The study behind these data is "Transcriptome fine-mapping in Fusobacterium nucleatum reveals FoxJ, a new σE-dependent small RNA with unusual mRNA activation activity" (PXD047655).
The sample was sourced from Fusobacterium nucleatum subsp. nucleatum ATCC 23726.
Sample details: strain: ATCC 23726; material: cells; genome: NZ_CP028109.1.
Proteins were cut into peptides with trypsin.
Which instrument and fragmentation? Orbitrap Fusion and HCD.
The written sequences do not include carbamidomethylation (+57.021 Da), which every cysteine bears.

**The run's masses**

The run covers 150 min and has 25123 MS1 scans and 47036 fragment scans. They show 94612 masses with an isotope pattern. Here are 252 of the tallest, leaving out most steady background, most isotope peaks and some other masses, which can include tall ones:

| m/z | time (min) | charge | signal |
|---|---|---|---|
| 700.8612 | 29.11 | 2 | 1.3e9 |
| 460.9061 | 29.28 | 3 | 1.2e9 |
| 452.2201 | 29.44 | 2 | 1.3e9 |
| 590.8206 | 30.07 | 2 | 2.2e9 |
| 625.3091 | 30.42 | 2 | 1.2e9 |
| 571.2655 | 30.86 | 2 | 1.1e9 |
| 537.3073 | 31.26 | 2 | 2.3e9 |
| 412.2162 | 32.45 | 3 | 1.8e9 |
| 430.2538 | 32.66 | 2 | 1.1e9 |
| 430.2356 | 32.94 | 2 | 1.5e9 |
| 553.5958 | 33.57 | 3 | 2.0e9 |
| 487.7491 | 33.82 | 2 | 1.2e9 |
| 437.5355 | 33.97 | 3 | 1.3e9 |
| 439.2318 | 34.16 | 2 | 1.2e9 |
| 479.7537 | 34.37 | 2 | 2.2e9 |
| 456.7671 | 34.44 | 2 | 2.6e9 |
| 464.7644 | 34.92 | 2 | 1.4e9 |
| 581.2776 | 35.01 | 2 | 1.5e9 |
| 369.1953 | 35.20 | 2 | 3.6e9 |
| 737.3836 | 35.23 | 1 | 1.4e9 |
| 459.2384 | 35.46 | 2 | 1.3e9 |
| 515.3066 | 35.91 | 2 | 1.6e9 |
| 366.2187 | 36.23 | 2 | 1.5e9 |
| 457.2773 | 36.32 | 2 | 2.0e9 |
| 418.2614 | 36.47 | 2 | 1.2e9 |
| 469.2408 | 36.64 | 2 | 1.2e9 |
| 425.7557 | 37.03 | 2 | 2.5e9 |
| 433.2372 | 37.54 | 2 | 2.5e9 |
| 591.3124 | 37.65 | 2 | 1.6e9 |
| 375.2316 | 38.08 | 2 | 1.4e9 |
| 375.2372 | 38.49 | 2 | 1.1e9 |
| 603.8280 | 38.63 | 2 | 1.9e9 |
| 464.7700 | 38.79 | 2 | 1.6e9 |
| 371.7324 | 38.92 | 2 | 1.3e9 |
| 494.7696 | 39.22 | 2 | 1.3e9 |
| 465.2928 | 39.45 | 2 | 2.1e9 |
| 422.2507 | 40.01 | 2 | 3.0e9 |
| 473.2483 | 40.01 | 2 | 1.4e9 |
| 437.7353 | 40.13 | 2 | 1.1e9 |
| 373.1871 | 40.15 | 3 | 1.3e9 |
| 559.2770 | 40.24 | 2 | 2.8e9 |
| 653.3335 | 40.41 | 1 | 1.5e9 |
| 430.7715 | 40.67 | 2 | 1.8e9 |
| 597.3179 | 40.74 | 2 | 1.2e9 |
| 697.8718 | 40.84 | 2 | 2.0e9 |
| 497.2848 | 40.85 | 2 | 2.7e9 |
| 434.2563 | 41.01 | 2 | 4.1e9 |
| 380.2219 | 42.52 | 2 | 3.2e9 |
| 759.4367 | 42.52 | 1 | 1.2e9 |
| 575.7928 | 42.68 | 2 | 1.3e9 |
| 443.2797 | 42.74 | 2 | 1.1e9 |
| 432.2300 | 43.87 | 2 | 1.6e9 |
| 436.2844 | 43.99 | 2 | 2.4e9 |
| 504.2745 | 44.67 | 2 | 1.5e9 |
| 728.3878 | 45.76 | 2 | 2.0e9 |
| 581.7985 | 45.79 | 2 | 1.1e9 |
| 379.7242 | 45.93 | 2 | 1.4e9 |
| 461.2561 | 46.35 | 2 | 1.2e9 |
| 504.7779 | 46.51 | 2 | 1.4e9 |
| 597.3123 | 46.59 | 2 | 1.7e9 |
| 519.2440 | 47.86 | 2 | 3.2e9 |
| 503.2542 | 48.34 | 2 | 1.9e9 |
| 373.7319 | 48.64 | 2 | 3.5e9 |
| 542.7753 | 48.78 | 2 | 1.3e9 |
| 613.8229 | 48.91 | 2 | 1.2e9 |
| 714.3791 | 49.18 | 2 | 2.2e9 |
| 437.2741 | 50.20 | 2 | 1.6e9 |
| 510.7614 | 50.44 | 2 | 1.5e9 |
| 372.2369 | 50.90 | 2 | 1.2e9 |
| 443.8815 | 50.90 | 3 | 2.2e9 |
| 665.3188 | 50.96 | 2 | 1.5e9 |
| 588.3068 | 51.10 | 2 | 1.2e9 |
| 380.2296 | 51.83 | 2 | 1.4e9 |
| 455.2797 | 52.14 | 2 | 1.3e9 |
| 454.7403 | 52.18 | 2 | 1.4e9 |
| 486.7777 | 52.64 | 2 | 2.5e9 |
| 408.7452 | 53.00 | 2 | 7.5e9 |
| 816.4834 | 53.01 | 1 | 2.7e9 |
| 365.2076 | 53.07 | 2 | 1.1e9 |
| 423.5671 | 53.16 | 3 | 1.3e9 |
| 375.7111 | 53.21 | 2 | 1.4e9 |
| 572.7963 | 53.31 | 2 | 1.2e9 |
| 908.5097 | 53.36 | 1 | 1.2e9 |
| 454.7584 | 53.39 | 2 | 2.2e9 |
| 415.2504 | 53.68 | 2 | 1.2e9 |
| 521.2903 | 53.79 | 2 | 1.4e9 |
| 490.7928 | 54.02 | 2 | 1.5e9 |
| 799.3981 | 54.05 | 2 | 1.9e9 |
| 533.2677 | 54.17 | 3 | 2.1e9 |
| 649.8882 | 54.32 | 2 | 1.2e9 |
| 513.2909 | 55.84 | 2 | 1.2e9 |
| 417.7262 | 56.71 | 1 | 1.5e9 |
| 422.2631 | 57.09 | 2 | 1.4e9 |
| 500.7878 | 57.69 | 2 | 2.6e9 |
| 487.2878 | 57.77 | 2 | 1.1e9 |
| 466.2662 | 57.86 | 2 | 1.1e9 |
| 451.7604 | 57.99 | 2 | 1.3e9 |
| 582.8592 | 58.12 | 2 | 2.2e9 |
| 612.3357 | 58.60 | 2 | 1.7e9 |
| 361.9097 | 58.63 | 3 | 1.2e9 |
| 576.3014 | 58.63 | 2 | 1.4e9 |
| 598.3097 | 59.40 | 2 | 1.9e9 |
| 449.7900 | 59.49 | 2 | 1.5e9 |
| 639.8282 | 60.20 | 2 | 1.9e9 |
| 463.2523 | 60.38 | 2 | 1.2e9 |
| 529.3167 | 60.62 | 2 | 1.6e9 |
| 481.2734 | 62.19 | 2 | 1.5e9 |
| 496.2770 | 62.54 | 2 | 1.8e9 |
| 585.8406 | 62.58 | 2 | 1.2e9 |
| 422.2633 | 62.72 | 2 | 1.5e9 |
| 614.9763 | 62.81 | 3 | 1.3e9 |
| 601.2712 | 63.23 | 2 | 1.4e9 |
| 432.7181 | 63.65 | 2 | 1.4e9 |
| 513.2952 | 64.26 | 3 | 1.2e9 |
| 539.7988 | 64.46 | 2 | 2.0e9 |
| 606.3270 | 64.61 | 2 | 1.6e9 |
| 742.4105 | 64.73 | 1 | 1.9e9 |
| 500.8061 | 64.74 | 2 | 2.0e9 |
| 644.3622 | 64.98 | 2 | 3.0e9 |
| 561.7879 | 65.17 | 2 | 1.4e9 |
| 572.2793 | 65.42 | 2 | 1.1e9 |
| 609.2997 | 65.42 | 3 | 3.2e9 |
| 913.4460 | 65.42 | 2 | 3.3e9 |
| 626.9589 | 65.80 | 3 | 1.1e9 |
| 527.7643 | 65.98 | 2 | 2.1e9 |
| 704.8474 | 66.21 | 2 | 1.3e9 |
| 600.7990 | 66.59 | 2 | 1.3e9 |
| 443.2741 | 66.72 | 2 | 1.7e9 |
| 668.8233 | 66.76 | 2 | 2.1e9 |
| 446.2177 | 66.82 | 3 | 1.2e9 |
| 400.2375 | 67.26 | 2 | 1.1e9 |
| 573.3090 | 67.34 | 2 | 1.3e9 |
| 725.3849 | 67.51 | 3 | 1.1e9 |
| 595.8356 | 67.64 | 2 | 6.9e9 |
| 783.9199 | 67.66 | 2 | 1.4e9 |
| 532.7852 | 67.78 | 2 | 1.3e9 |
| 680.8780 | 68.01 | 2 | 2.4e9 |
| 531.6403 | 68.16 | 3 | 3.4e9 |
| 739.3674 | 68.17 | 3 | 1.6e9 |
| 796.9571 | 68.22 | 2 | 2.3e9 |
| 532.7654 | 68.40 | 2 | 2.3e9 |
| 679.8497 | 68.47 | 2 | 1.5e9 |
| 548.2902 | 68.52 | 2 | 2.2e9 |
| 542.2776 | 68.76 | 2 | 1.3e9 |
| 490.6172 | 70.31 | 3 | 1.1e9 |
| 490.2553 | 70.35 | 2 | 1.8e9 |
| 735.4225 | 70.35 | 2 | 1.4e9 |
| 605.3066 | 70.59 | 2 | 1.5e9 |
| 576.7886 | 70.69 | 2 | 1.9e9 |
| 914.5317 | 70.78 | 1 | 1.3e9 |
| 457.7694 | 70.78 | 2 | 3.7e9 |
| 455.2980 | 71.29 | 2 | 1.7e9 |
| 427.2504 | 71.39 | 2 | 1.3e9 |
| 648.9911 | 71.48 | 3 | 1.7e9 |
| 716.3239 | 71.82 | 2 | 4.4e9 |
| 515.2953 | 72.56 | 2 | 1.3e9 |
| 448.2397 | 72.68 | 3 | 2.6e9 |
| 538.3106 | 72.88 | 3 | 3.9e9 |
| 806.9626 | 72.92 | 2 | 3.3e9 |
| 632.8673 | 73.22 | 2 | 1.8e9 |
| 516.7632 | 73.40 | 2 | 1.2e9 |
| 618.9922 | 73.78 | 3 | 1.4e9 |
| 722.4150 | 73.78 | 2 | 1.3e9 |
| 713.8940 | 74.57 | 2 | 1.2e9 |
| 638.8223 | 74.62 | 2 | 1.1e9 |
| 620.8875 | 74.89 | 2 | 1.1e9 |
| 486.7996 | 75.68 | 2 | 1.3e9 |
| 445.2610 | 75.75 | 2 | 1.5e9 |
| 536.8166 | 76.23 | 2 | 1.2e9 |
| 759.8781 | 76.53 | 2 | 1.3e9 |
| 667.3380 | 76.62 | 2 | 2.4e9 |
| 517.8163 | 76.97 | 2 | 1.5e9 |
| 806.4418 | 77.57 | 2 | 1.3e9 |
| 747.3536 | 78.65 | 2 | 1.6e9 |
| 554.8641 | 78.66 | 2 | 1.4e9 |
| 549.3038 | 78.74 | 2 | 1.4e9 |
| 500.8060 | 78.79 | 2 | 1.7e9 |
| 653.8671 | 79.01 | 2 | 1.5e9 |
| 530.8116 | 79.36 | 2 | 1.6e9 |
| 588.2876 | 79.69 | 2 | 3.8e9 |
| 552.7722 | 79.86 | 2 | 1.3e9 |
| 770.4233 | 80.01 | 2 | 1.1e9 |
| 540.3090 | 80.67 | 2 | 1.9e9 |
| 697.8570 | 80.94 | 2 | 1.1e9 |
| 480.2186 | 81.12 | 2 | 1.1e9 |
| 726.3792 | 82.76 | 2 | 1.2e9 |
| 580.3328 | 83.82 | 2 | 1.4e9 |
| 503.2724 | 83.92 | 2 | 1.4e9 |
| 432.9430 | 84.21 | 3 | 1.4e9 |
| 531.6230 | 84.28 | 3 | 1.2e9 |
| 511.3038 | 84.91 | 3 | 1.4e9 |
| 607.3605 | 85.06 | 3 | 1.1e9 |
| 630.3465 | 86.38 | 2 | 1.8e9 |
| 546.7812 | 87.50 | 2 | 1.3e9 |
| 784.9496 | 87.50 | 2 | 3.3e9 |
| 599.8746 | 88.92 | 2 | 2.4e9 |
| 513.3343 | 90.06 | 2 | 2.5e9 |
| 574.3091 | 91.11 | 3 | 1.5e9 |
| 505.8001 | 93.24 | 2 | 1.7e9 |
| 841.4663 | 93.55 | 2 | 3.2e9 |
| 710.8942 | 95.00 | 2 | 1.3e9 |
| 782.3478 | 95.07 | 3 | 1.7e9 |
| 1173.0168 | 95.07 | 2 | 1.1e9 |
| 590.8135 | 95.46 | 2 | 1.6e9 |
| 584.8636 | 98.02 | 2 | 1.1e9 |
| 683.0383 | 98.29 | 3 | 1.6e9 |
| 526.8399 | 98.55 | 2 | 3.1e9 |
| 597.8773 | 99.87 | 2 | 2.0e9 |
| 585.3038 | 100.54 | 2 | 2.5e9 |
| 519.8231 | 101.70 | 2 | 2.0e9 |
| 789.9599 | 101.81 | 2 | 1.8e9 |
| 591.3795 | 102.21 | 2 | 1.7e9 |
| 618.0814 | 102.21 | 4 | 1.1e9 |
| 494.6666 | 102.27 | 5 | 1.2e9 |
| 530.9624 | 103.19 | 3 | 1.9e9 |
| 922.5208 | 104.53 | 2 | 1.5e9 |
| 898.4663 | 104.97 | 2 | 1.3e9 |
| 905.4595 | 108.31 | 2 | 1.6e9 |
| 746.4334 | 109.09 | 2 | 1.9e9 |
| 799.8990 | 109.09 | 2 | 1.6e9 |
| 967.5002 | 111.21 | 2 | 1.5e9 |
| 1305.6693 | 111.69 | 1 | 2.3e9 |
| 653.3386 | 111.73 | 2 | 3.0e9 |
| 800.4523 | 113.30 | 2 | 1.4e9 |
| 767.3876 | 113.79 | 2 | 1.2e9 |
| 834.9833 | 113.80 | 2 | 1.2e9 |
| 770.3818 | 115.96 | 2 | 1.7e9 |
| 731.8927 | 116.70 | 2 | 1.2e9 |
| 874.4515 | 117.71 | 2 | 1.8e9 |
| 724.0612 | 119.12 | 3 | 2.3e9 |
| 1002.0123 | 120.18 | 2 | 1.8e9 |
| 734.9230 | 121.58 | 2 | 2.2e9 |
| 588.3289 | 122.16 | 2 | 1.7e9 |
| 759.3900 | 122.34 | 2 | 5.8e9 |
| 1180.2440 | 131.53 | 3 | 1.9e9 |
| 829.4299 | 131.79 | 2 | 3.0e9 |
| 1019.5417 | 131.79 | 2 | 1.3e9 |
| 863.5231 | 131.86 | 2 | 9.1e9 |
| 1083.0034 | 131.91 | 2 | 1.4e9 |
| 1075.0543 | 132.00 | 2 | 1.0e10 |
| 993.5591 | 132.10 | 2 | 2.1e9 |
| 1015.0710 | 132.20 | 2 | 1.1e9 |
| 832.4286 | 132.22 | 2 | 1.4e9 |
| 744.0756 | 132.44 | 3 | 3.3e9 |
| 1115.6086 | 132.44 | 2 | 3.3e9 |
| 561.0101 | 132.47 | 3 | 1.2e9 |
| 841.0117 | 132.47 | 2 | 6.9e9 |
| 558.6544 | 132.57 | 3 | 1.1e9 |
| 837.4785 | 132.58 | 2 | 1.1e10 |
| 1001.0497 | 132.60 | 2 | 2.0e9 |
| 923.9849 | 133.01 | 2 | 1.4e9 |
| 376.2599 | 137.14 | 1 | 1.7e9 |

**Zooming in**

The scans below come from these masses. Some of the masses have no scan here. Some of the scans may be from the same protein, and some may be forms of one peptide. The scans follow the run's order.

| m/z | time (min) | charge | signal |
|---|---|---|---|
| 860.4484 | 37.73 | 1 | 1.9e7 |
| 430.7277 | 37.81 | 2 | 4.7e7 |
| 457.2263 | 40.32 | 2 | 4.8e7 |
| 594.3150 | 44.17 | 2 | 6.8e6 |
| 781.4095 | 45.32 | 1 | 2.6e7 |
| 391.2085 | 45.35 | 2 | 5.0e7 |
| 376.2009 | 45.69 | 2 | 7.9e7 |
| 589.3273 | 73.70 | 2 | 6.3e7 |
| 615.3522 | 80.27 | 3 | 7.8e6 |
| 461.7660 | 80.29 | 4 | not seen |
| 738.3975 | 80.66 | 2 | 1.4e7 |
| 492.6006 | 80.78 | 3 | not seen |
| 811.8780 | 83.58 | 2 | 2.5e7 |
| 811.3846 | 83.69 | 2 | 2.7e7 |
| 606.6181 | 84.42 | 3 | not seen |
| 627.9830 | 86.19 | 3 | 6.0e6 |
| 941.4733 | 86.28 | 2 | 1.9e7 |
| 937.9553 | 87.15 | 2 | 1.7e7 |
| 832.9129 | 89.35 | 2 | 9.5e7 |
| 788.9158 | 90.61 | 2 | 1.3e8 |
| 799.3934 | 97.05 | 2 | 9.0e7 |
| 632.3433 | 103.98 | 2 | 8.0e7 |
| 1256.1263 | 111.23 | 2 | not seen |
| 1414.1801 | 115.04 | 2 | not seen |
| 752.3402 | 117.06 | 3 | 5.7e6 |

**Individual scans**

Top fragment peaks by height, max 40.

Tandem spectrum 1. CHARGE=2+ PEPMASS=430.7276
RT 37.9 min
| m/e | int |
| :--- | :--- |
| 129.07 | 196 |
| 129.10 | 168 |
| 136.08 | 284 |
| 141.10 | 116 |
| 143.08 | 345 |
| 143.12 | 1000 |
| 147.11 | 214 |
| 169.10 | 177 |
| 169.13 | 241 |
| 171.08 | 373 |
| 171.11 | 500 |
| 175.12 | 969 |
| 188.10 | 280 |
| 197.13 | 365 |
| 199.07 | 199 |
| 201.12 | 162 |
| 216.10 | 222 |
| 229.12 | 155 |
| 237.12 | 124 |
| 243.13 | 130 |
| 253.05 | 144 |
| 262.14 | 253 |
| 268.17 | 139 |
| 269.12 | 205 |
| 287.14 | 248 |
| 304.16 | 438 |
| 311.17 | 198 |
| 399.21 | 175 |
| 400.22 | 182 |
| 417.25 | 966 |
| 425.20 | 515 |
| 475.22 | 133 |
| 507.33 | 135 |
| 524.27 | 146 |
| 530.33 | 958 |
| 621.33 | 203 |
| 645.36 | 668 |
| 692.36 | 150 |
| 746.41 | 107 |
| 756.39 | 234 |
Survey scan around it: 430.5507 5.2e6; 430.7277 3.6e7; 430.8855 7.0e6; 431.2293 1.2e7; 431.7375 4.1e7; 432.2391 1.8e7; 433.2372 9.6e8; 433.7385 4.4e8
Call: NTDIIER - confident
Annotated peaks:
* 175.12 = y1
* 188.10 = a2
* 199.07 = b2-NH3
* 201.12 = int. DI-CO
* 216.10 = b2
* 229.12 = int. DI
* 243.13 = int. IE
* 287.14 = y2-NH3
* 304.16 = y2
* 400.22 = y3-NH3
* 417.25 = y3
* 530.33 = y4
* 645.36 = y5
* 746.41 = y6

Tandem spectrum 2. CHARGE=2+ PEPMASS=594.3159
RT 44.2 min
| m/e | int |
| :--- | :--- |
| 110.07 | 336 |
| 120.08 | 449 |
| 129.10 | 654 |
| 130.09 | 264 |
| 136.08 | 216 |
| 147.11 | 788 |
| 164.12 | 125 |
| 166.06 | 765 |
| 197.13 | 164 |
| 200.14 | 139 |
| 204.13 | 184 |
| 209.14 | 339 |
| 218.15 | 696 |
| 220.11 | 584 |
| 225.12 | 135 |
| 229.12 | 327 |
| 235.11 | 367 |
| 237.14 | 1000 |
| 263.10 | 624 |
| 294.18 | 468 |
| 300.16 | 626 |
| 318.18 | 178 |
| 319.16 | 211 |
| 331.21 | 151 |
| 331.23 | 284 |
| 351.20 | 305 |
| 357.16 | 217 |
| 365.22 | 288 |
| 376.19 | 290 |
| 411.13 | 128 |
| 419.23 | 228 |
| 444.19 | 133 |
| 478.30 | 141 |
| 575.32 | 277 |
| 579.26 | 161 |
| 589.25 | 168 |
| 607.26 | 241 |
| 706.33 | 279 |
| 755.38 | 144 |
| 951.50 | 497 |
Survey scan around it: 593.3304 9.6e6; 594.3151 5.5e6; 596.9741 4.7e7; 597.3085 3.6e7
Call: VHPVCSYVVK - probable
Annotated peaks:
* 110.07 = H immonium
* 129.10 = y1-H2O
* 130.09 = y1-NH3
* 136.08 = Y immonium
* 147.11 = y1
* 209.14 = a2
* 237.14 = b2
* 357.16 = int. PVC
* 411.13 = int. CSY
* 444.19 = int. PVCS
* 607.26 = int. PVCSY
* 706.33 = int. PVCSYV
* 755.38 = y6
* 951.50 = y8

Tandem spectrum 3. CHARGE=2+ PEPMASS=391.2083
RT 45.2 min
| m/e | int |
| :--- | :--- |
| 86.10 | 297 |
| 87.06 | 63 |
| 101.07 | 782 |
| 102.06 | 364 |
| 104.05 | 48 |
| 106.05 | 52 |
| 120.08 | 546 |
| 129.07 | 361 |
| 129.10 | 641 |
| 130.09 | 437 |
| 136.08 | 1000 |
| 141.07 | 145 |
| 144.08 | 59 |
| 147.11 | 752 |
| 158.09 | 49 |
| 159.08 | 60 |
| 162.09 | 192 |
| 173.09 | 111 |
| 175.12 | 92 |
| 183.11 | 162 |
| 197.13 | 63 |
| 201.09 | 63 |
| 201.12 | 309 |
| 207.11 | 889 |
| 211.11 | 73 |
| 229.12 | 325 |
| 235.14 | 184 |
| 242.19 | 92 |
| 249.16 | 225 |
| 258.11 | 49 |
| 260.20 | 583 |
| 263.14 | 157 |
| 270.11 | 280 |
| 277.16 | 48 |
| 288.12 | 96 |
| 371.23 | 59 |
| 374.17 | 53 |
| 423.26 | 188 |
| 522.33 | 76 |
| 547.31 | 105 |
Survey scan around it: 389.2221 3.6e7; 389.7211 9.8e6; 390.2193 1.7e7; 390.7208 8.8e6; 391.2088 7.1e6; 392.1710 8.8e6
Call: SFGTELK - probable
Annotated peaks:
* 86.10 = L/I immonium
* 102.06 = E immonium
* 120.08 = F immonium
* 129.10 = y1-H2O
* 130.09 = y1-NH3
* 147.11 = y1
* 207.11 = a2
* 242.19 = y2-H2O
* 260.20 = y2
* 270.11 = int. GTE-H2O
* 288.12 = int. GTE
* 371.23 = y3-H2O
* 547.31 = y5

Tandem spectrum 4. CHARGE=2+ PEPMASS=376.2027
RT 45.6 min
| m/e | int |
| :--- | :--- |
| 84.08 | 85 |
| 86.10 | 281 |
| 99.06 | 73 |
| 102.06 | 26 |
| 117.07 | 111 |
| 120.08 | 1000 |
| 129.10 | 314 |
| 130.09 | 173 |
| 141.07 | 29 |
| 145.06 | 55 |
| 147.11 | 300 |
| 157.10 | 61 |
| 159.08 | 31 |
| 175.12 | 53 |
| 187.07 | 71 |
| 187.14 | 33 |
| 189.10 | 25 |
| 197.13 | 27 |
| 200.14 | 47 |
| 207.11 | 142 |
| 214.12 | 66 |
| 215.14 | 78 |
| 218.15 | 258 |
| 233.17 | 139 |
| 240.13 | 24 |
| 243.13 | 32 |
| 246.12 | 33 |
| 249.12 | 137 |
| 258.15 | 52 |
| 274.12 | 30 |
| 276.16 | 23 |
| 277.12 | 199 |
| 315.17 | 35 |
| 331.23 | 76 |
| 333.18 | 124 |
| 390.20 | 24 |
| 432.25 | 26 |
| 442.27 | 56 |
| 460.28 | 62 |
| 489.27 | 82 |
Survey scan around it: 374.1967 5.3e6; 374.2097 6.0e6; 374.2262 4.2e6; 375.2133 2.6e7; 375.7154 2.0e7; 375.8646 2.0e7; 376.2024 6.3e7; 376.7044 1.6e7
Call: GSFEIAK - probable
Annotated peaks:
* 84.08 = K-NH3 immonium
* 86.10 = L/I immonium
* 102.06 = E immonium
* 117.07 = a2
* 120.08 = F immonium
* 129.10 = y1-H2O
* 130.09 = y1-NH3
* 145.06 = b2
* 147.11 = y1
* 200.14 = y2-H2O
* 215.14 = int. EI-CO
* 218.15 = y2
* 243.13 = int. EI
* 249.12 = int. FE-CO
* 274.12 = b3-H2O
* 277.12 = int. FE
* 331.23 = y3
* 390.20 = int. FEI
* 442.27 = y4-H2O
* 460.28 = y4

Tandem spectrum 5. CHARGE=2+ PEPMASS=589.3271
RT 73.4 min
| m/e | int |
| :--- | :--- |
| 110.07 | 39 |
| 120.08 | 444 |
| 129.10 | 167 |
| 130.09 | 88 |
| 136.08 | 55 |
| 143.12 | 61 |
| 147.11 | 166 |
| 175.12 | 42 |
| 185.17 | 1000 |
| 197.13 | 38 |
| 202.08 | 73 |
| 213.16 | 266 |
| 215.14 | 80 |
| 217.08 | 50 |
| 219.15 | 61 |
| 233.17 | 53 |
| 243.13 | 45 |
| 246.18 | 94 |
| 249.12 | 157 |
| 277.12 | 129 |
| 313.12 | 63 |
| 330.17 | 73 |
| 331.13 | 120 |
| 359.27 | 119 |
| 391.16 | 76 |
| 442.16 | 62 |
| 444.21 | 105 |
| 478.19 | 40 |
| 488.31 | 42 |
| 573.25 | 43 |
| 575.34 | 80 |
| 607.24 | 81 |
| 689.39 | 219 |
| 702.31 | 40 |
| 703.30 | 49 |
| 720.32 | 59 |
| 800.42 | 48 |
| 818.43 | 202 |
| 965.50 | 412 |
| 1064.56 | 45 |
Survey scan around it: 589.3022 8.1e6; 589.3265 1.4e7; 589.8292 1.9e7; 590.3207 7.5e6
Call: LVFENSELVK - possible; else LVFENSEIVK - possible
Annotated peaks (first sequence):
* 120.08 = F immonium
* 129.10 = y1-H2O
* 130.09 = y1-NH3
* 147.11 = y1
* 185.17 = a2
* 202.08 = int. NS
* 213.16 = b2
* 215.14 = int. EL-CO
* 217.08 = int. SE
* 243.13 = int. EL
* 246.18 = y2
* 249.12 = int. FE-CO
* 277.12 = int. FE
* 313.12 = int. ENS-H2O
* 330.17 = int. SEL
* 331.13 = int. ENS
* 359.27 = y3
* 391.16 = int. FEN
* 444.21 = int. NSEL
* 478.19 = int. FENS
* 488.31 = y4
* 575.34 = y5
* 689.39 = y6
* 800.42 = y7-H2O
* 818.43 = y7
* 965.50 = y8
* 1064.56 = y9

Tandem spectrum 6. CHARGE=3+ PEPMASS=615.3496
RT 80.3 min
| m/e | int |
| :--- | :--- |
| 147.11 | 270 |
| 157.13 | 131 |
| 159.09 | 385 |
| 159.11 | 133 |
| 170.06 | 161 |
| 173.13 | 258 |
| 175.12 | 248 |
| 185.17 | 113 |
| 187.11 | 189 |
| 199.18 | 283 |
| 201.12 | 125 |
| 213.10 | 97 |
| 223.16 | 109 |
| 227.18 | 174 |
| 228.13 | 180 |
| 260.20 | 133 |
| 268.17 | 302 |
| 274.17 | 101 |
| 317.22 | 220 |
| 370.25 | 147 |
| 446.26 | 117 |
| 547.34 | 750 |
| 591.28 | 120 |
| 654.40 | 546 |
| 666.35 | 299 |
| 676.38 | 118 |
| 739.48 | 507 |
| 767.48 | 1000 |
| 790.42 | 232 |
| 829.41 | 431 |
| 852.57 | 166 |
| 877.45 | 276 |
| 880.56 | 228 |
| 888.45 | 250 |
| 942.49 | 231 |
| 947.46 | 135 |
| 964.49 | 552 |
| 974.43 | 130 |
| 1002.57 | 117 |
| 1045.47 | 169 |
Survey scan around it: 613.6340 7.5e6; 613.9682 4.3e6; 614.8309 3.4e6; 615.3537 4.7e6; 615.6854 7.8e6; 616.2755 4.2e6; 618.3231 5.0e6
Call: VLRDLGLLSSNEPFKR - confident
Annotated peaks:
* 173.13 = int. LS-CO
* 175.12 = y1
* 185.17 = a2
* 199.18 = int. LL-CO
* 201.12 = int. LS
* 227.18 = int. LL
* 274.17 = y4²⁺
* 547.34 = y4
* 654.40 = b6
* 676.38 = y5
* 739.48 = a7
* 767.48 = b7
* 790.42 = y6
* 852.57 = a8
* 877.45 = y7
* 880.56 = b8
* 947.46 = y8-NH3
* 964.49 = y8
Probable co-eluting peptide: VSVLYGYEGLK, charge 2, m/z 614.33; its peaks: y1 147.11, b2 187.11, y2 260.20, y3 317.22, y4 446.26, y6 666.35, y7 829.41, y8 942.49

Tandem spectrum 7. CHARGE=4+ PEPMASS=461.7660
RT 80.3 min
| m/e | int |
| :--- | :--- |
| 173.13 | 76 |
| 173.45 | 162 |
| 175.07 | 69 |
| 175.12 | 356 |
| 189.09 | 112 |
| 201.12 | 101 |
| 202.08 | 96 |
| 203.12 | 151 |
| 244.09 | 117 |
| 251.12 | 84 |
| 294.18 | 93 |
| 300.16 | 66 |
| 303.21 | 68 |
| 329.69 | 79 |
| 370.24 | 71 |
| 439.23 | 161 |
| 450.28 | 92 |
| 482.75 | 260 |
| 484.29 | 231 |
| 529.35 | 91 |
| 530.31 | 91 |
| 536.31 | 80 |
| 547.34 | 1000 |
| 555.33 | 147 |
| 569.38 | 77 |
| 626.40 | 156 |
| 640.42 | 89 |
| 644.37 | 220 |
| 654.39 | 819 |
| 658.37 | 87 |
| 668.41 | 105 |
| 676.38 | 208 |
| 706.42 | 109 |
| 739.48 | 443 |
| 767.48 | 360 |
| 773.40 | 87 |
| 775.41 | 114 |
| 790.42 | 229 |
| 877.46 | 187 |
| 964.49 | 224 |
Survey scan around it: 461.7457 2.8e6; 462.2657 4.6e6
The same neutral mass as scan 6, in a different charge state and at about the same time. Shared peaks include scan 6's b6, b7, y1, y4, y5, y6, y7 and y8.
Call: VLRDLGLLSSNEPFKR - confident
Annotated peaks:
* 173.13 = int. LS-CO
* 175.07 = int. SS
* 175.12 = y1
* 201.12 = int. LS
* 202.08 = int. SN
* 244.09 = int. NE
* 303.21 = y2
* 329.69 = y5-H2O²⁺
* 439.23 = y7²⁺
* 450.28 = y3
* 482.75 = y8²⁺
* 484.29 = b4
* 530.31 = y4-NH3
* 547.34 = y4
* 626.40 = a6
* 654.39 = b6
* 658.37 = y5-H2O
* 676.38 = y5
* 739.48 = a7
* 767.48 = b7
* 773.40 = y6-NH3
* 790.42 = y6
* 877.46 = y7
* 964.49 = y8

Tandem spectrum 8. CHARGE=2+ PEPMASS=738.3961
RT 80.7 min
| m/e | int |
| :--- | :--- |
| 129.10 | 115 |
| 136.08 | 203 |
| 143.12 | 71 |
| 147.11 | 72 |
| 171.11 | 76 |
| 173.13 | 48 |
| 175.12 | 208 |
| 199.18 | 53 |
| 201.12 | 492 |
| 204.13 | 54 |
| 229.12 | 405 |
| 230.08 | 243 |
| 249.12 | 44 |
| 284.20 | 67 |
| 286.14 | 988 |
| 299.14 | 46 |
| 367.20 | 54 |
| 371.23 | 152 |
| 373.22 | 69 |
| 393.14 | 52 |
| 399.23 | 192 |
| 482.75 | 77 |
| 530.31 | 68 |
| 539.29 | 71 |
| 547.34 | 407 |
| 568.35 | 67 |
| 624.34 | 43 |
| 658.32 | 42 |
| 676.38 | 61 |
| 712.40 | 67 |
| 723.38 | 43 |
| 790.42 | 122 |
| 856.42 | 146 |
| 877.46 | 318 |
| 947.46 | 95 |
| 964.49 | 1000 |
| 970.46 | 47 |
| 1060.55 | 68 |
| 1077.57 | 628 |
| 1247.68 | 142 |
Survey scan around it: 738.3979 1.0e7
Relative to scan 6, the neutral mass is about 368.25 Da lighter. Recurring here: scan 6's y1, y4, y5, y6, y7 and y8. Shifted by that mass: scan 6's b6 to 286.14 (b3 here), b7 to 399.23 (b4 here).
Call: DLGLLSSNEPFKR - confident
Annotated peaks:
* 143.12 = int. LG-CO
* 171.11 = int. LG
* 175.12 = y1
* 201.12 = a2
* 229.12 = b2
* 284.20 = int. LGL
* 286.14 = b3
* 371.23 = a4
* 373.22 = int. PFK
* 399.23 = b4
* 482.75 = y8²⁺
* 530.31 = y4-NH3
* 539.29 = y9²⁺
* 547.34 = y4
* 624.34 = y11²⁺
* 676.38 = y5
* 790.42 = y6
* 877.46 = y7
* 947.46 = y8-NH3
* 964.49 = y8
* 1060.55 = y9-NH3
* 1077.57 = y9
* 1247.68 = y11

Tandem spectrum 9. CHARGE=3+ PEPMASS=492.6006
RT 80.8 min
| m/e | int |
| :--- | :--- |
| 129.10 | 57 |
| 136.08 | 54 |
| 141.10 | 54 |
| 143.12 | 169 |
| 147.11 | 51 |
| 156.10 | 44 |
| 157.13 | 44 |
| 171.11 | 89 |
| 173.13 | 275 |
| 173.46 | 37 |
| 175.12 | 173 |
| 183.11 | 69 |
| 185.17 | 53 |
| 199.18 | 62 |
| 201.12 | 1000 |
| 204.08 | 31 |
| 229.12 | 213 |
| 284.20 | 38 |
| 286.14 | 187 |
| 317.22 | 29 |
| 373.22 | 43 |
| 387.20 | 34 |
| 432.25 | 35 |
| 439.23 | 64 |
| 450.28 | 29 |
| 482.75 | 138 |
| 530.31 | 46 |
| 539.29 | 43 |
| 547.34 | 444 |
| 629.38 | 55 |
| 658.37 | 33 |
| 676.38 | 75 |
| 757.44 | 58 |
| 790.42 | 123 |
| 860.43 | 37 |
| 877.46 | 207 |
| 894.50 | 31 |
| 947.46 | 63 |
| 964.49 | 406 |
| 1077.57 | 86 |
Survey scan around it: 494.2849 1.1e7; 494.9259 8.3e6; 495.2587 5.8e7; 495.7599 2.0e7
Same neutral mass as scan 8, in a different charge state and at about the same time. The peaks in common include scan 8's y4, y5, y6, y7, y8, y8²⁺, y9 and y9²⁺.
Call: DLGLLSSNEPFKR - confident
Annotated peaks:
* 143.12 = int. LG-CO
* 171.11 = int. LG
* 175.12 = y1
* 201.12 = a2
* 229.12 = b2
* 284.20 = int. LGL
* 286.14 = b3
* 373.22 = int. PFK
* 387.20 = y6-NH3²⁺
* 439.23 = y7²⁺
* 450.28 = y3
* 482.75 = y8²⁺
* 530.31 = y4-NH3
* 539.29 = y9²⁺
* 547.34 = y4
* 658.37 = y5-H2O
* 676.38 = y5
* 790.42 = y6
* 860.43 = y7-NH3
* 877.46 = y7
* 947.46 = y8-NH3
* 964.49 = y8
* 1077.57 = y9

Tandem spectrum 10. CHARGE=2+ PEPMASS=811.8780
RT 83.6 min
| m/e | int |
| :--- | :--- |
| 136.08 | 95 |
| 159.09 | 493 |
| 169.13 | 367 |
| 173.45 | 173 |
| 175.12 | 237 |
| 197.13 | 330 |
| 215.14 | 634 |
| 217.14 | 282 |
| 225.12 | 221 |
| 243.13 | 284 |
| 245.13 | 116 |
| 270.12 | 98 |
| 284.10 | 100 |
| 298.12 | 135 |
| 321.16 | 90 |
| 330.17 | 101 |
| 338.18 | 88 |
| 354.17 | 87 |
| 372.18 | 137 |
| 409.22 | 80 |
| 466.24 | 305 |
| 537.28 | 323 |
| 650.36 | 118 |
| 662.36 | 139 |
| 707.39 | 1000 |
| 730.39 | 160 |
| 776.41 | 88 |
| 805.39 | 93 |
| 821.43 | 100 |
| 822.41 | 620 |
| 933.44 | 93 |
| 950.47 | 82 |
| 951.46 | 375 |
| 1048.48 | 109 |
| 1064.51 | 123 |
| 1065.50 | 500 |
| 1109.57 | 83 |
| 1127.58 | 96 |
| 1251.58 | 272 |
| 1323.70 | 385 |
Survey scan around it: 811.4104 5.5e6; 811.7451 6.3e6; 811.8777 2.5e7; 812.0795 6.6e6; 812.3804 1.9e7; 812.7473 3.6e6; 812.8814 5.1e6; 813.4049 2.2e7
Call: ELEWNEN[+0.9840]GLAGAYR - confident
Annotated peaks:
* 136.08 = Y immonium
* 159.09 = W immonium
* 175.12 = y1
* 215.14 = a2
* 225.12 = b2-H2O
* 243.13 = b2
* 321.16 = y2-NH3
* 338.18 = y2
* 354.17 = b3-H2O
* 372.18 = b3
* 409.22 = y3
* 466.24 = y4
* 537.28 = y5
* 650.36 = y6
* 707.39 = y7
* 805.39 = y8-NH3
* 822.41 = y8
* 933.44 = y9-H2O
* 951.46 = y9
* 1048.48 = y10-NH3
* 1065.50 = y10
* 1251.58 = y11

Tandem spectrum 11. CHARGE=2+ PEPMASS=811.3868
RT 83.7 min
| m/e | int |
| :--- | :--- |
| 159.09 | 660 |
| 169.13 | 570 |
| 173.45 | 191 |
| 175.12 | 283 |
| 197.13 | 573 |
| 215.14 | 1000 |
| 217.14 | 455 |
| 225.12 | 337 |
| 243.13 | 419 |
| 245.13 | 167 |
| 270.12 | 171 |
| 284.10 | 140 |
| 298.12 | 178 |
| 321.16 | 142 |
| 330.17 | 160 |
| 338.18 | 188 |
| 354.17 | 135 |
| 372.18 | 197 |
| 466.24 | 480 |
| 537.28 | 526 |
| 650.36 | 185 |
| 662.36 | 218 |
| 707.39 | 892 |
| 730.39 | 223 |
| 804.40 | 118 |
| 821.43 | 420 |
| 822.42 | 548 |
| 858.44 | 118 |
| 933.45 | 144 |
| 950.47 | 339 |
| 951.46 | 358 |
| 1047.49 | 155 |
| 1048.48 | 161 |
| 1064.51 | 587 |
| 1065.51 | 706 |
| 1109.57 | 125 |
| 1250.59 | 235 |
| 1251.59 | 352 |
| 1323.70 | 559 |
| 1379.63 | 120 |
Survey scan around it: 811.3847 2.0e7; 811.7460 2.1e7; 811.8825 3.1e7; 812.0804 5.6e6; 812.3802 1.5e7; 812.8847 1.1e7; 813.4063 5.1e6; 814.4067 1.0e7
Compared with scan 10, the neutral mass is about 0.98 Da lighter. The peaks in common include scan 10's b2, b3, y1, y2, y4, y5, y6 and y7. Shifted by that mass: that scan's y8 to 821.43, y9 to 950.47, y10 to 1064.51, y11 to 1250.59.
Call: ELEWNENGLAGAYR - confident
Annotated peaks:
* 159.09 = W immonium
* 175.12 = y1
* 215.14 = a2
* 225.12 = b2-H2O
* 243.13 = b2
* 321.16 = y2-NH3
* 338.18 = y2
* 354.17 = b3-H2O
* 372.18 = b3
* 466.24 = y4
* 537.28 = y5
* 650.36 = y6
* 707.39 = y7
* 804.40 = y8-NH3
* 821.43 = y8
* 933.45 = y9-NH3
* 950.47 = y9
* 1047.49 = y10-NH3
* 1064.51 = y10
* 1250.59 = y11
* 1251.59 = y11 13C
* 1379.63 = y12

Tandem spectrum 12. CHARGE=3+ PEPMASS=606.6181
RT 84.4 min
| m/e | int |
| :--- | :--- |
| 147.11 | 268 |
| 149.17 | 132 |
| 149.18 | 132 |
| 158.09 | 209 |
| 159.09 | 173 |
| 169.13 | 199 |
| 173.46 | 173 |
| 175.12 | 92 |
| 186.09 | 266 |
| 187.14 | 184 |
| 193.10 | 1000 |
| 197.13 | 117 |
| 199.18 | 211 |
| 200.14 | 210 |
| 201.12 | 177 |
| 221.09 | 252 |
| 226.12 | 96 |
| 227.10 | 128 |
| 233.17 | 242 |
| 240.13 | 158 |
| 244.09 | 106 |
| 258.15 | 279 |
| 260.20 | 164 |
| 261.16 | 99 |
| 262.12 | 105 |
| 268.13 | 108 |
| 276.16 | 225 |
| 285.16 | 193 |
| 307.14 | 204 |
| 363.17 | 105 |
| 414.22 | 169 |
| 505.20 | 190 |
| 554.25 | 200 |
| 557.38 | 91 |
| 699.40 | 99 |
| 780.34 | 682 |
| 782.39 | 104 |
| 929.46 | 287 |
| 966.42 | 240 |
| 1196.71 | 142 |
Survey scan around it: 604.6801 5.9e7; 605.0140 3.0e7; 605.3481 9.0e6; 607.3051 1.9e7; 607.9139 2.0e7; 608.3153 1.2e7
Call: GYLFNEKWPEYDEK - probable
Annotated peaks:
* 147.11 = y1
* 159.09 = W immonium
* 193.10 = a2
* 221.09 = b2
* 227.10 = int. PE
* 233.17 = int. LF-CO
* 244.09 = int. NE
* 258.15 = y2-H2O
* 261.16 = int. LF
* 262.12 = int. FN
* 276.16 = y2
* 505.20 = int. PEYD
* 554.25 = y4
* 780.34 = y6
* 966.42 = y7

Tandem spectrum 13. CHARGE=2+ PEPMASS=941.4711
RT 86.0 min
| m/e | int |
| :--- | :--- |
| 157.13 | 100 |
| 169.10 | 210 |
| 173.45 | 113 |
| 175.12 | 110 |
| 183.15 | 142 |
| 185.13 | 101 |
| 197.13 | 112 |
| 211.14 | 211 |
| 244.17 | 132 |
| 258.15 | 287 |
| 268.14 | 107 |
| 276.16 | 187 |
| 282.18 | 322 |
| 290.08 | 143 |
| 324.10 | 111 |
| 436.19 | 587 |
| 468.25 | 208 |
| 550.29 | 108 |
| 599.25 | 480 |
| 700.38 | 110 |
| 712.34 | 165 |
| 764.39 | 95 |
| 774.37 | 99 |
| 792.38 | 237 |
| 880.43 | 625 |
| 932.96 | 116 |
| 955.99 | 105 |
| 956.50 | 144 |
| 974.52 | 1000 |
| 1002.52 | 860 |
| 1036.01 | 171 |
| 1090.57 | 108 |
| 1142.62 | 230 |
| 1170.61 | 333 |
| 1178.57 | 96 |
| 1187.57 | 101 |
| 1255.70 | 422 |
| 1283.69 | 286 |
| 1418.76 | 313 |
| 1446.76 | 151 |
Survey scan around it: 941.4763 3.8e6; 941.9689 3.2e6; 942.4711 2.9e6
Call: QRYWGTPIPALYCEK - confident
Annotated peaks:
* 157.13 = int. AL-CO
* 169.10 = int. PA
* 183.15 = int. PI-CO
* 185.13 = int. AL
* 211.14 = int. PI
* 258.15 = y2-H2O
* 268.14 = b2-NH3
* 276.16 = y2
* 282.18 = int. IPA
* 290.08 = int. CE
* 324.10 = int. YC
* 436.19 = y3
* 550.29 = b9²⁺
* 599.25 = y4
* 712.34 = y5
* 764.39 = a6
* 774.37 = b6-H2O
* 792.38 = b6
* 880.43 = y7
* 932.96 = p-NH3²⁺
* 974.52 = a8
* 1002.52 = b8
* 1090.57 = y9
* 1142.62 = a10
* 1170.61 = b10
* 1255.70 = a11
* 1283.69 = b11
* 1418.76 = a12
* 1446.76 = b12

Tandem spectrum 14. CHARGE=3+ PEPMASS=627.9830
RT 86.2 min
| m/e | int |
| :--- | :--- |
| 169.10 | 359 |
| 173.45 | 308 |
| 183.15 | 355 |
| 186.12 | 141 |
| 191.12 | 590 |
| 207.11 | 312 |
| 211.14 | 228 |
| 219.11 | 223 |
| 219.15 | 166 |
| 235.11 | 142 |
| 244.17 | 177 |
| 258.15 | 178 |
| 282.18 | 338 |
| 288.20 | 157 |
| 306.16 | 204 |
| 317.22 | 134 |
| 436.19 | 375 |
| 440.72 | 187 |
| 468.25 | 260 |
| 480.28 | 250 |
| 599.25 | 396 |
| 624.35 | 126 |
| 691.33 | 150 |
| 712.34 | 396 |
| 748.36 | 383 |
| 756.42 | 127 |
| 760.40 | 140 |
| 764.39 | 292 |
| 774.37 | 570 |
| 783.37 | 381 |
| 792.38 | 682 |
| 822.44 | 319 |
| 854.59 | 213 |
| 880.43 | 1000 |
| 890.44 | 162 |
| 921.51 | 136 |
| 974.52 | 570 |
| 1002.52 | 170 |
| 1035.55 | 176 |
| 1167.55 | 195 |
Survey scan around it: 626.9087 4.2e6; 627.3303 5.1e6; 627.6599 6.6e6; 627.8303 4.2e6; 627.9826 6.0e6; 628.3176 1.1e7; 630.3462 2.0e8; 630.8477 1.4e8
The same neutral mass as scan 13, in a different charge state and at about the same time. Shared peaks include that scan's b6, b8, y3, y4, y5 and y7.
Call: QRYWGTPIPALYCEK - confident
Annotated peaks:
* 258.15 = y2-H2O
* 282.18 = int. IPA
* 436.19 = y3
* 440.72 = y7²⁺
* 599.25 = y4
* 691.33 = b5
* 712.34 = y5
* 764.39 = a6
* 774.37 = b6-H2O
* 783.37 = y6
* 792.38 = b6
* 880.43 = y7
* 974.52 = a8
* 1002.52 = b8

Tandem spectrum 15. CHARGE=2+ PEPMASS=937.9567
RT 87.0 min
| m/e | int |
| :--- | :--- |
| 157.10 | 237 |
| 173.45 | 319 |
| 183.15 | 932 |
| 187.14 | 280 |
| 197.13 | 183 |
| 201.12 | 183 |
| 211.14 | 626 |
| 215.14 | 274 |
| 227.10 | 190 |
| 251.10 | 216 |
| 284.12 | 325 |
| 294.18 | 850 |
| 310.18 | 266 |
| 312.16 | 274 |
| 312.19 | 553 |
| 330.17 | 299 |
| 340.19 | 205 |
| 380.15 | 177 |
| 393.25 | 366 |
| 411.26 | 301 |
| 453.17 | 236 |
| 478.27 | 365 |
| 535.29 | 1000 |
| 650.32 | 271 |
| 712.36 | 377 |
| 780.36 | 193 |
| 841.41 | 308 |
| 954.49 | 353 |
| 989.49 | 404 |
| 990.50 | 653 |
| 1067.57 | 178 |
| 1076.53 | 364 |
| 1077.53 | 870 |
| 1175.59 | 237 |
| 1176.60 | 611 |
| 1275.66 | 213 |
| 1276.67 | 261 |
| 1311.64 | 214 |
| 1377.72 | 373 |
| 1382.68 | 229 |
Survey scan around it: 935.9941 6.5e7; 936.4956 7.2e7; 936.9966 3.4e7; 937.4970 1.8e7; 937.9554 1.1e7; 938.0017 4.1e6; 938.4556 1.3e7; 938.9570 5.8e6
Call: ITDYADELLEGHEEIK - confident
Annotated peaks:
* 187.14 = a2
* 197.13 = b2-H2O
* 215.14 = b2
* 312.16 = b3-H2O
* 330.17 = b3
* 380.15 = int. TDY
* 453.17 = int. EGHE
* 712.36 = y6
* 841.41 = y7
* 954.49 = y8
* 1067.57 = y9
* 1311.64 = y11
* 1382.68 = y12

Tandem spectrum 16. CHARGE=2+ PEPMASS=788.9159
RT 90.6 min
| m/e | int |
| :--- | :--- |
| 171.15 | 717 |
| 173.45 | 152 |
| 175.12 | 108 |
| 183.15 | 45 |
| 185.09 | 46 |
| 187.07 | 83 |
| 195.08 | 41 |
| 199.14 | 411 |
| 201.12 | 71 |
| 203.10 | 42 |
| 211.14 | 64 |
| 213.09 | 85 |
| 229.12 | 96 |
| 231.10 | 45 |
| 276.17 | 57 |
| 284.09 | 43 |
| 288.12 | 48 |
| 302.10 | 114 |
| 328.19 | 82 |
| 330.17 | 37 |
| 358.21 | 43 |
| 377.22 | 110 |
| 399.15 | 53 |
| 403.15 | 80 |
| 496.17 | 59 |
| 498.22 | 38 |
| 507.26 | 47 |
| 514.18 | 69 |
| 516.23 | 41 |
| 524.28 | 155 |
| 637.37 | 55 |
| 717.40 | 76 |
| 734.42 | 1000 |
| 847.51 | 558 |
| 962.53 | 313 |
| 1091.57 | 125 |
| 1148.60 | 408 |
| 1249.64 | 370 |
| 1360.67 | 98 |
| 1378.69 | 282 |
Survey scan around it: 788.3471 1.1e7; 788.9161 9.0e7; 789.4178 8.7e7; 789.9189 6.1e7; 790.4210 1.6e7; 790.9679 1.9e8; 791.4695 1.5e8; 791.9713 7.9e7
Call: VVETGEDLPIFTTR - confident
Annotated peaks:
* 171.15 = a2
* 175.12 = y1
* 183.15 = int. LP-CO
* 185.09 = int. TT-H2O
* 187.07 = int. GE
* 199.14 = b2
* 201.12 = int. VE-CO
* 203.10 = int. TT
* 211.14 = int. LP
* 213.09 = int. ET-H2O
* 229.12 = int. VE
* 231.10 = int. ET
* 276.17 = y2
* 284.09 = int. GED-H2O
* 288.12 = int. ETG
* 302.10 = int. GED
* 328.19 = b3
* 330.17 = int. VET
* 358.21 = int. PIF
* 377.22 = y3
* 403.15 = int. TGED
* 507.26 = y4-NH3
* 524.28 = y4
* 637.37 = y5
* 717.40 = y6-NH3
* 734.42 = y6
* 847.51 = y7
* 962.53 = y8
* 1091.57 = y9
* 1148.60 = y10
* 1249.64 = y11
* 1360.67 = y12-H2O
* 1378.69 = y12

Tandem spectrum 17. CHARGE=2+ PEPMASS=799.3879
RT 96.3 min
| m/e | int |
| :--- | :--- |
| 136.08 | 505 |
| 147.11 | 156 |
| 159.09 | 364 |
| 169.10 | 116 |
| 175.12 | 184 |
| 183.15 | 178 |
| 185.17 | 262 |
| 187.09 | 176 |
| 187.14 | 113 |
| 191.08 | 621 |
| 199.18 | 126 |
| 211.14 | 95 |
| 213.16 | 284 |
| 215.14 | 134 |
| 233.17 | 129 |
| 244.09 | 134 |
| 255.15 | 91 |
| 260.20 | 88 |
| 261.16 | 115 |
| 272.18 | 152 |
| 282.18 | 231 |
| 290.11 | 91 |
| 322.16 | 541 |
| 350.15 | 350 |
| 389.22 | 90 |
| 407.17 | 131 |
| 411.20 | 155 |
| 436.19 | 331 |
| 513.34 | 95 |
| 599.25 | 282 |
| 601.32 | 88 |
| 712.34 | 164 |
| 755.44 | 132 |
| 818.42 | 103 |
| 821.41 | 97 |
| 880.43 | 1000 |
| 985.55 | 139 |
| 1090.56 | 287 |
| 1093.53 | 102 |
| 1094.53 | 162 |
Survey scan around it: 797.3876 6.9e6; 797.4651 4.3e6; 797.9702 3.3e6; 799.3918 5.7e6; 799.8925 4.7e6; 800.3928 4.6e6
Against scan 14, this peptide measures about 284.17 Da lighter. Recurring here: that scan's y3, y4, y5 and y7. Shifted by that mass: scan 14's b5 to 407.17 (b3 here).
Call: YWGTPIPALYCEK - confident
Annotated peaks:
* 136.08 = Y immonium
* 147.11 = y1
* 159.09 = W immonium
* 169.10 = int. PA
* 183.15 = int. PI-CO
* 211.14 = int. PI
* 282.18 = int. IPA
* 322.16 = a2
* 350.15 = b2
* 407.17 = b3
* 436.19 = y3
* 599.25 = y4
* 712.34 = y5
* 880.43 = y7
* 1090.56 = y9

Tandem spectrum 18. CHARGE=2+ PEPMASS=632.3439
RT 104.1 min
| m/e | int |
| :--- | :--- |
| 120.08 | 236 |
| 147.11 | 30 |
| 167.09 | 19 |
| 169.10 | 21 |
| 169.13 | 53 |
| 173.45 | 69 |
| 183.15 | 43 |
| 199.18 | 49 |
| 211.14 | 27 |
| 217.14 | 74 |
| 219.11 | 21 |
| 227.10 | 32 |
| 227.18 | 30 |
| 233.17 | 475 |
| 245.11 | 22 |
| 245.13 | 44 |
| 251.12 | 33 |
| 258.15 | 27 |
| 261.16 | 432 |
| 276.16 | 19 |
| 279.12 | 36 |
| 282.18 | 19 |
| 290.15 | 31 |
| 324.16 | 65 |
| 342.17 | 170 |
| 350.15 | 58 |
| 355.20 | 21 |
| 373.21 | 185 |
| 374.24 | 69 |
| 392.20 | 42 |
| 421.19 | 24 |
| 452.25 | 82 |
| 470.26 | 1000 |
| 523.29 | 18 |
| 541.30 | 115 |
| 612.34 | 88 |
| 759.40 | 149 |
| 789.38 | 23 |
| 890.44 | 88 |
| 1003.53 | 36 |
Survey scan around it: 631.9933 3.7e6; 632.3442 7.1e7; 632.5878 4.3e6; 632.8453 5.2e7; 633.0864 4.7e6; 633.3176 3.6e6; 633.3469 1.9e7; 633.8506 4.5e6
Call: LFIMFAAPPEK - confident
Annotated peaks:
* 120.08 = F immonium
* 147.11 = y1
* 169.10 = int. AP
* 217.14 = int. IM-CO
* 219.11 = int. FA
* 227.10 = int. PE
* 233.17 = a2
* 245.13 = int. IM
* 251.12 = int. MF-CO
* 258.15 = y2-H2O
* 261.16 = b2
* 276.16 = y2
* 279.12 = int. MF
* 290.15 = int. FAA
* 324.16 = int. PPE
* 350.15 = int. MFA
* 355.20 = y3-H2O
* 373.21 = y3
* 374.24 = b3
* 392.20 = int. FIM
* 421.19 = int. MFAA
* 452.25 = y4-H2O
* 470.26 = y4
* 523.29 = y5-H2O
* 541.30 = y5
* 612.34 = y6
* 759.40 = y7
* 890.44 = y8
* 1003.53 = y9

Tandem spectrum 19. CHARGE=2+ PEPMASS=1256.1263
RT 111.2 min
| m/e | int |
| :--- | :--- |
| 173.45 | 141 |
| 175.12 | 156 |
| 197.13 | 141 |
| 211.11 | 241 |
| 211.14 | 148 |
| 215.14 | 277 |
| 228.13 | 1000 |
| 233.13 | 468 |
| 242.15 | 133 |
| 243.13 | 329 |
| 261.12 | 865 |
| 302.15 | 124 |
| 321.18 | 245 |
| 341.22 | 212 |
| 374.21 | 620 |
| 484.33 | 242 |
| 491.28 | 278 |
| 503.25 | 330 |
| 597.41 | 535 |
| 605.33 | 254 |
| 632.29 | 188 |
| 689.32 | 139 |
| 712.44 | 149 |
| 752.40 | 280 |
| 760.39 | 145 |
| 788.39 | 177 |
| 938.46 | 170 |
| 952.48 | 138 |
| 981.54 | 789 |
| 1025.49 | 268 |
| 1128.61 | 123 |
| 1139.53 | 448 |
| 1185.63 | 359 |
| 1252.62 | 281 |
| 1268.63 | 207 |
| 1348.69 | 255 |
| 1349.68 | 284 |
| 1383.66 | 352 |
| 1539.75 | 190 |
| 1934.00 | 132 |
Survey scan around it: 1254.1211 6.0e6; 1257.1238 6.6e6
Call: VQLPYIEEGVMINSGEFNGLSSK - confident
Annotated peaks:
* 211.11 = b2-NH3
* 228.13 = b2
* 321.18 = y3
* 341.22 = b3
* 374.21 = int. LPY
* 491.28 = y5
* 503.25 = int. PYIE
* 605.33 = y6
* 632.29 = int. PYIEE
* 689.32 = int. PYIEEG
* 752.40 = y7
* 938.46 = y9
* 1025.49 = y10
* 1139.53 = y11
* 1252.62 = y12
* 1383.66 = y13
* 1539.75 = y15

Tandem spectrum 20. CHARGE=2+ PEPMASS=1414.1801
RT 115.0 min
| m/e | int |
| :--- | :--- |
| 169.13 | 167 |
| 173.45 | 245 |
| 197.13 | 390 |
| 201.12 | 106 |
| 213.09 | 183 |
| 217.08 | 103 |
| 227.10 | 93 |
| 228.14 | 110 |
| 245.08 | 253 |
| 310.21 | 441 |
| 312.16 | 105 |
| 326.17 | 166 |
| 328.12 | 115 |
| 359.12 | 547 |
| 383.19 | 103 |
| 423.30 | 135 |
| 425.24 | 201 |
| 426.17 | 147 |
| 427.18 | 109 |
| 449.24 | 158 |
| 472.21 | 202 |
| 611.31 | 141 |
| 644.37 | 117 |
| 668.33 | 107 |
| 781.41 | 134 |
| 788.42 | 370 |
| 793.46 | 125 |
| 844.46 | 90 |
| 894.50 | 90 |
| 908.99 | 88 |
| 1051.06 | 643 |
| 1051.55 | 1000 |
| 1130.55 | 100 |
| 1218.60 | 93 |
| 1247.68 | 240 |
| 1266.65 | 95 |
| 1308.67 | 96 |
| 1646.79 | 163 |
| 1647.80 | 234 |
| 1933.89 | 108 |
Call: DENLPVLLPDDIEFSGNGNPLETSNK - probable
Annotated peaks:
* 217.08 = a2
* 245.08 = b2
* 310.21 = int. LPV
* 326.17 = int. LPD
* 328.12 = int. PDD
* 359.12 = b3
* 423.30 = int. LPVL
* 449.24 = y4
* 472.21 = b4
* 668.33 = b6
* 781.41 = b7
* 788.42 = y7
* 894.50 = b8
* 1130.55 = y11
* 1933.89 = y18

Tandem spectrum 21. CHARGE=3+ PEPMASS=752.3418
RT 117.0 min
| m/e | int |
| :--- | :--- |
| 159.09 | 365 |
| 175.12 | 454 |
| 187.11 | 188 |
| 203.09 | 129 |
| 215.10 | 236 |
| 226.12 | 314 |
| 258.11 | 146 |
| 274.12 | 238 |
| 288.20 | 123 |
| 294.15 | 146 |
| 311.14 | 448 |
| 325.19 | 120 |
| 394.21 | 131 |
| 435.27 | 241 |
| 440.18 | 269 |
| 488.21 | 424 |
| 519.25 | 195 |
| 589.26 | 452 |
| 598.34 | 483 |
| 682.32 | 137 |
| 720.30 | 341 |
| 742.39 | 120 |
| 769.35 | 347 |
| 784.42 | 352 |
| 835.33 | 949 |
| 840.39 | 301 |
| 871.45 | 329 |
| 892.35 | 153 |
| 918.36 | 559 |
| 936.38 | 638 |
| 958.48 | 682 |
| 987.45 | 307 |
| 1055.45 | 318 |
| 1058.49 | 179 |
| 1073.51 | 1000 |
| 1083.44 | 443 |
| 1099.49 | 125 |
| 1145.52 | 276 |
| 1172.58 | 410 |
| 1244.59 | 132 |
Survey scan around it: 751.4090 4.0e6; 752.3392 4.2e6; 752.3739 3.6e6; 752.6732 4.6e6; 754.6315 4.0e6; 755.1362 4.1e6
Call: RDTDTMDTFVDSSWYFLR - confident
Annotated peaks:
* 159.09 = W immonium
* 175.12 = y1
* 187.11 = int. VD-CO
* 215.10 = int. VD
* 288.20 = y2
* 435.27 = y3
* 488.21 = b4
* 589.26 = b5
* 598.34 = y4
* 720.30 = b6
* 784.42 = y5
* 835.33 = b7
* 871.45 = y6
* 918.36 = b8-H2O
* 936.38 = b8
* 958.48 = y7
* 1055.45 = a9
* 1073.51 = y8
* 1083.44 = b9
* 1172.58 = y9

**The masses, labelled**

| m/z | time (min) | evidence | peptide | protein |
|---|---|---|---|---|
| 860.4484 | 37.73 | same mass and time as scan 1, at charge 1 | NTDIIER | leuS |
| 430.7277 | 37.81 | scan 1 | NTDIIER | leuS |
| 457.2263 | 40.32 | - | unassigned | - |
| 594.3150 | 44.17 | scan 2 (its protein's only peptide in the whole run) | VHPVCSYVVK | Uncharacterized protein (D5RFX2) (rests on one peptide) |
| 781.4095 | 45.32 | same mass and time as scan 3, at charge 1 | SFGTELK | leuS |
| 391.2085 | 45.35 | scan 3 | SFGTELK | leuS |
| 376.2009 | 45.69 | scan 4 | GSFEIAK | leuS |
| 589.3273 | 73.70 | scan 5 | LVFENSELVK (I or L uncertain) | leuS |
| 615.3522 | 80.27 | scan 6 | VLRDLGLLSSNEPFKR | leuS |
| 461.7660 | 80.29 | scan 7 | VLRDLGLLSSNEPFKR | leuS |
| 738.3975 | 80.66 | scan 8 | DLGLLSSNEPFKR | leuS |
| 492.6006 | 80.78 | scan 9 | DLGLLSSNEPFKR | leuS |
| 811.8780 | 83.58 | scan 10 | ELEWNEN[+0.9840]GLAGAYR | leuS |
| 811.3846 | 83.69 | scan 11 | ELEWNENGLAGAYR | leuS |
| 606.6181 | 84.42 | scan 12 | GYLFNEKWPEYDEK | leuS |
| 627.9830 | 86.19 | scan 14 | QRYWGTPIPALYCEK | leuS |
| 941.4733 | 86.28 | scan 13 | QRYWGTPIPALYCEK | leuS |
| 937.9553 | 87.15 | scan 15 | ITDYADELLEGHEEIK | leuS |
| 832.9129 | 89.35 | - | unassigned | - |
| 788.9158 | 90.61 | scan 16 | VVETGEDLPIFTTR | leuS |
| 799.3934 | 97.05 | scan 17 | YWGTPIPALYCEK | leuS |
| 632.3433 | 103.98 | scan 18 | LFIMFAAPPEK | leuS |
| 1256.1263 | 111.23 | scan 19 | VQLPYIEEGVMINSGEFNGLSSK | leuS |
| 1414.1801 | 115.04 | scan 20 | DENLPVLLPDDIEFSGNGNPLETSNK | leuS |
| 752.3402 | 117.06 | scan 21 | RDTDTMDTFVDSSWYFLR | leuS |

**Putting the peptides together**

- Scans 1, 3, 4, 5, 6, 7, 8, 9, 10, 11, 12, 13, 14, 15, 16, 17, 18, 19, 20 and 21: 16 peptides of Leucine--tRNA ligase (leuS, Q8RIQ3). These scans cover residues 196-211, 229-235, 238-251, 289-295, 371-393, 425-439, 447-472, 487-504, 549-564, 636-660, 668-677, 777-790 and 809-815 of its 859 residues.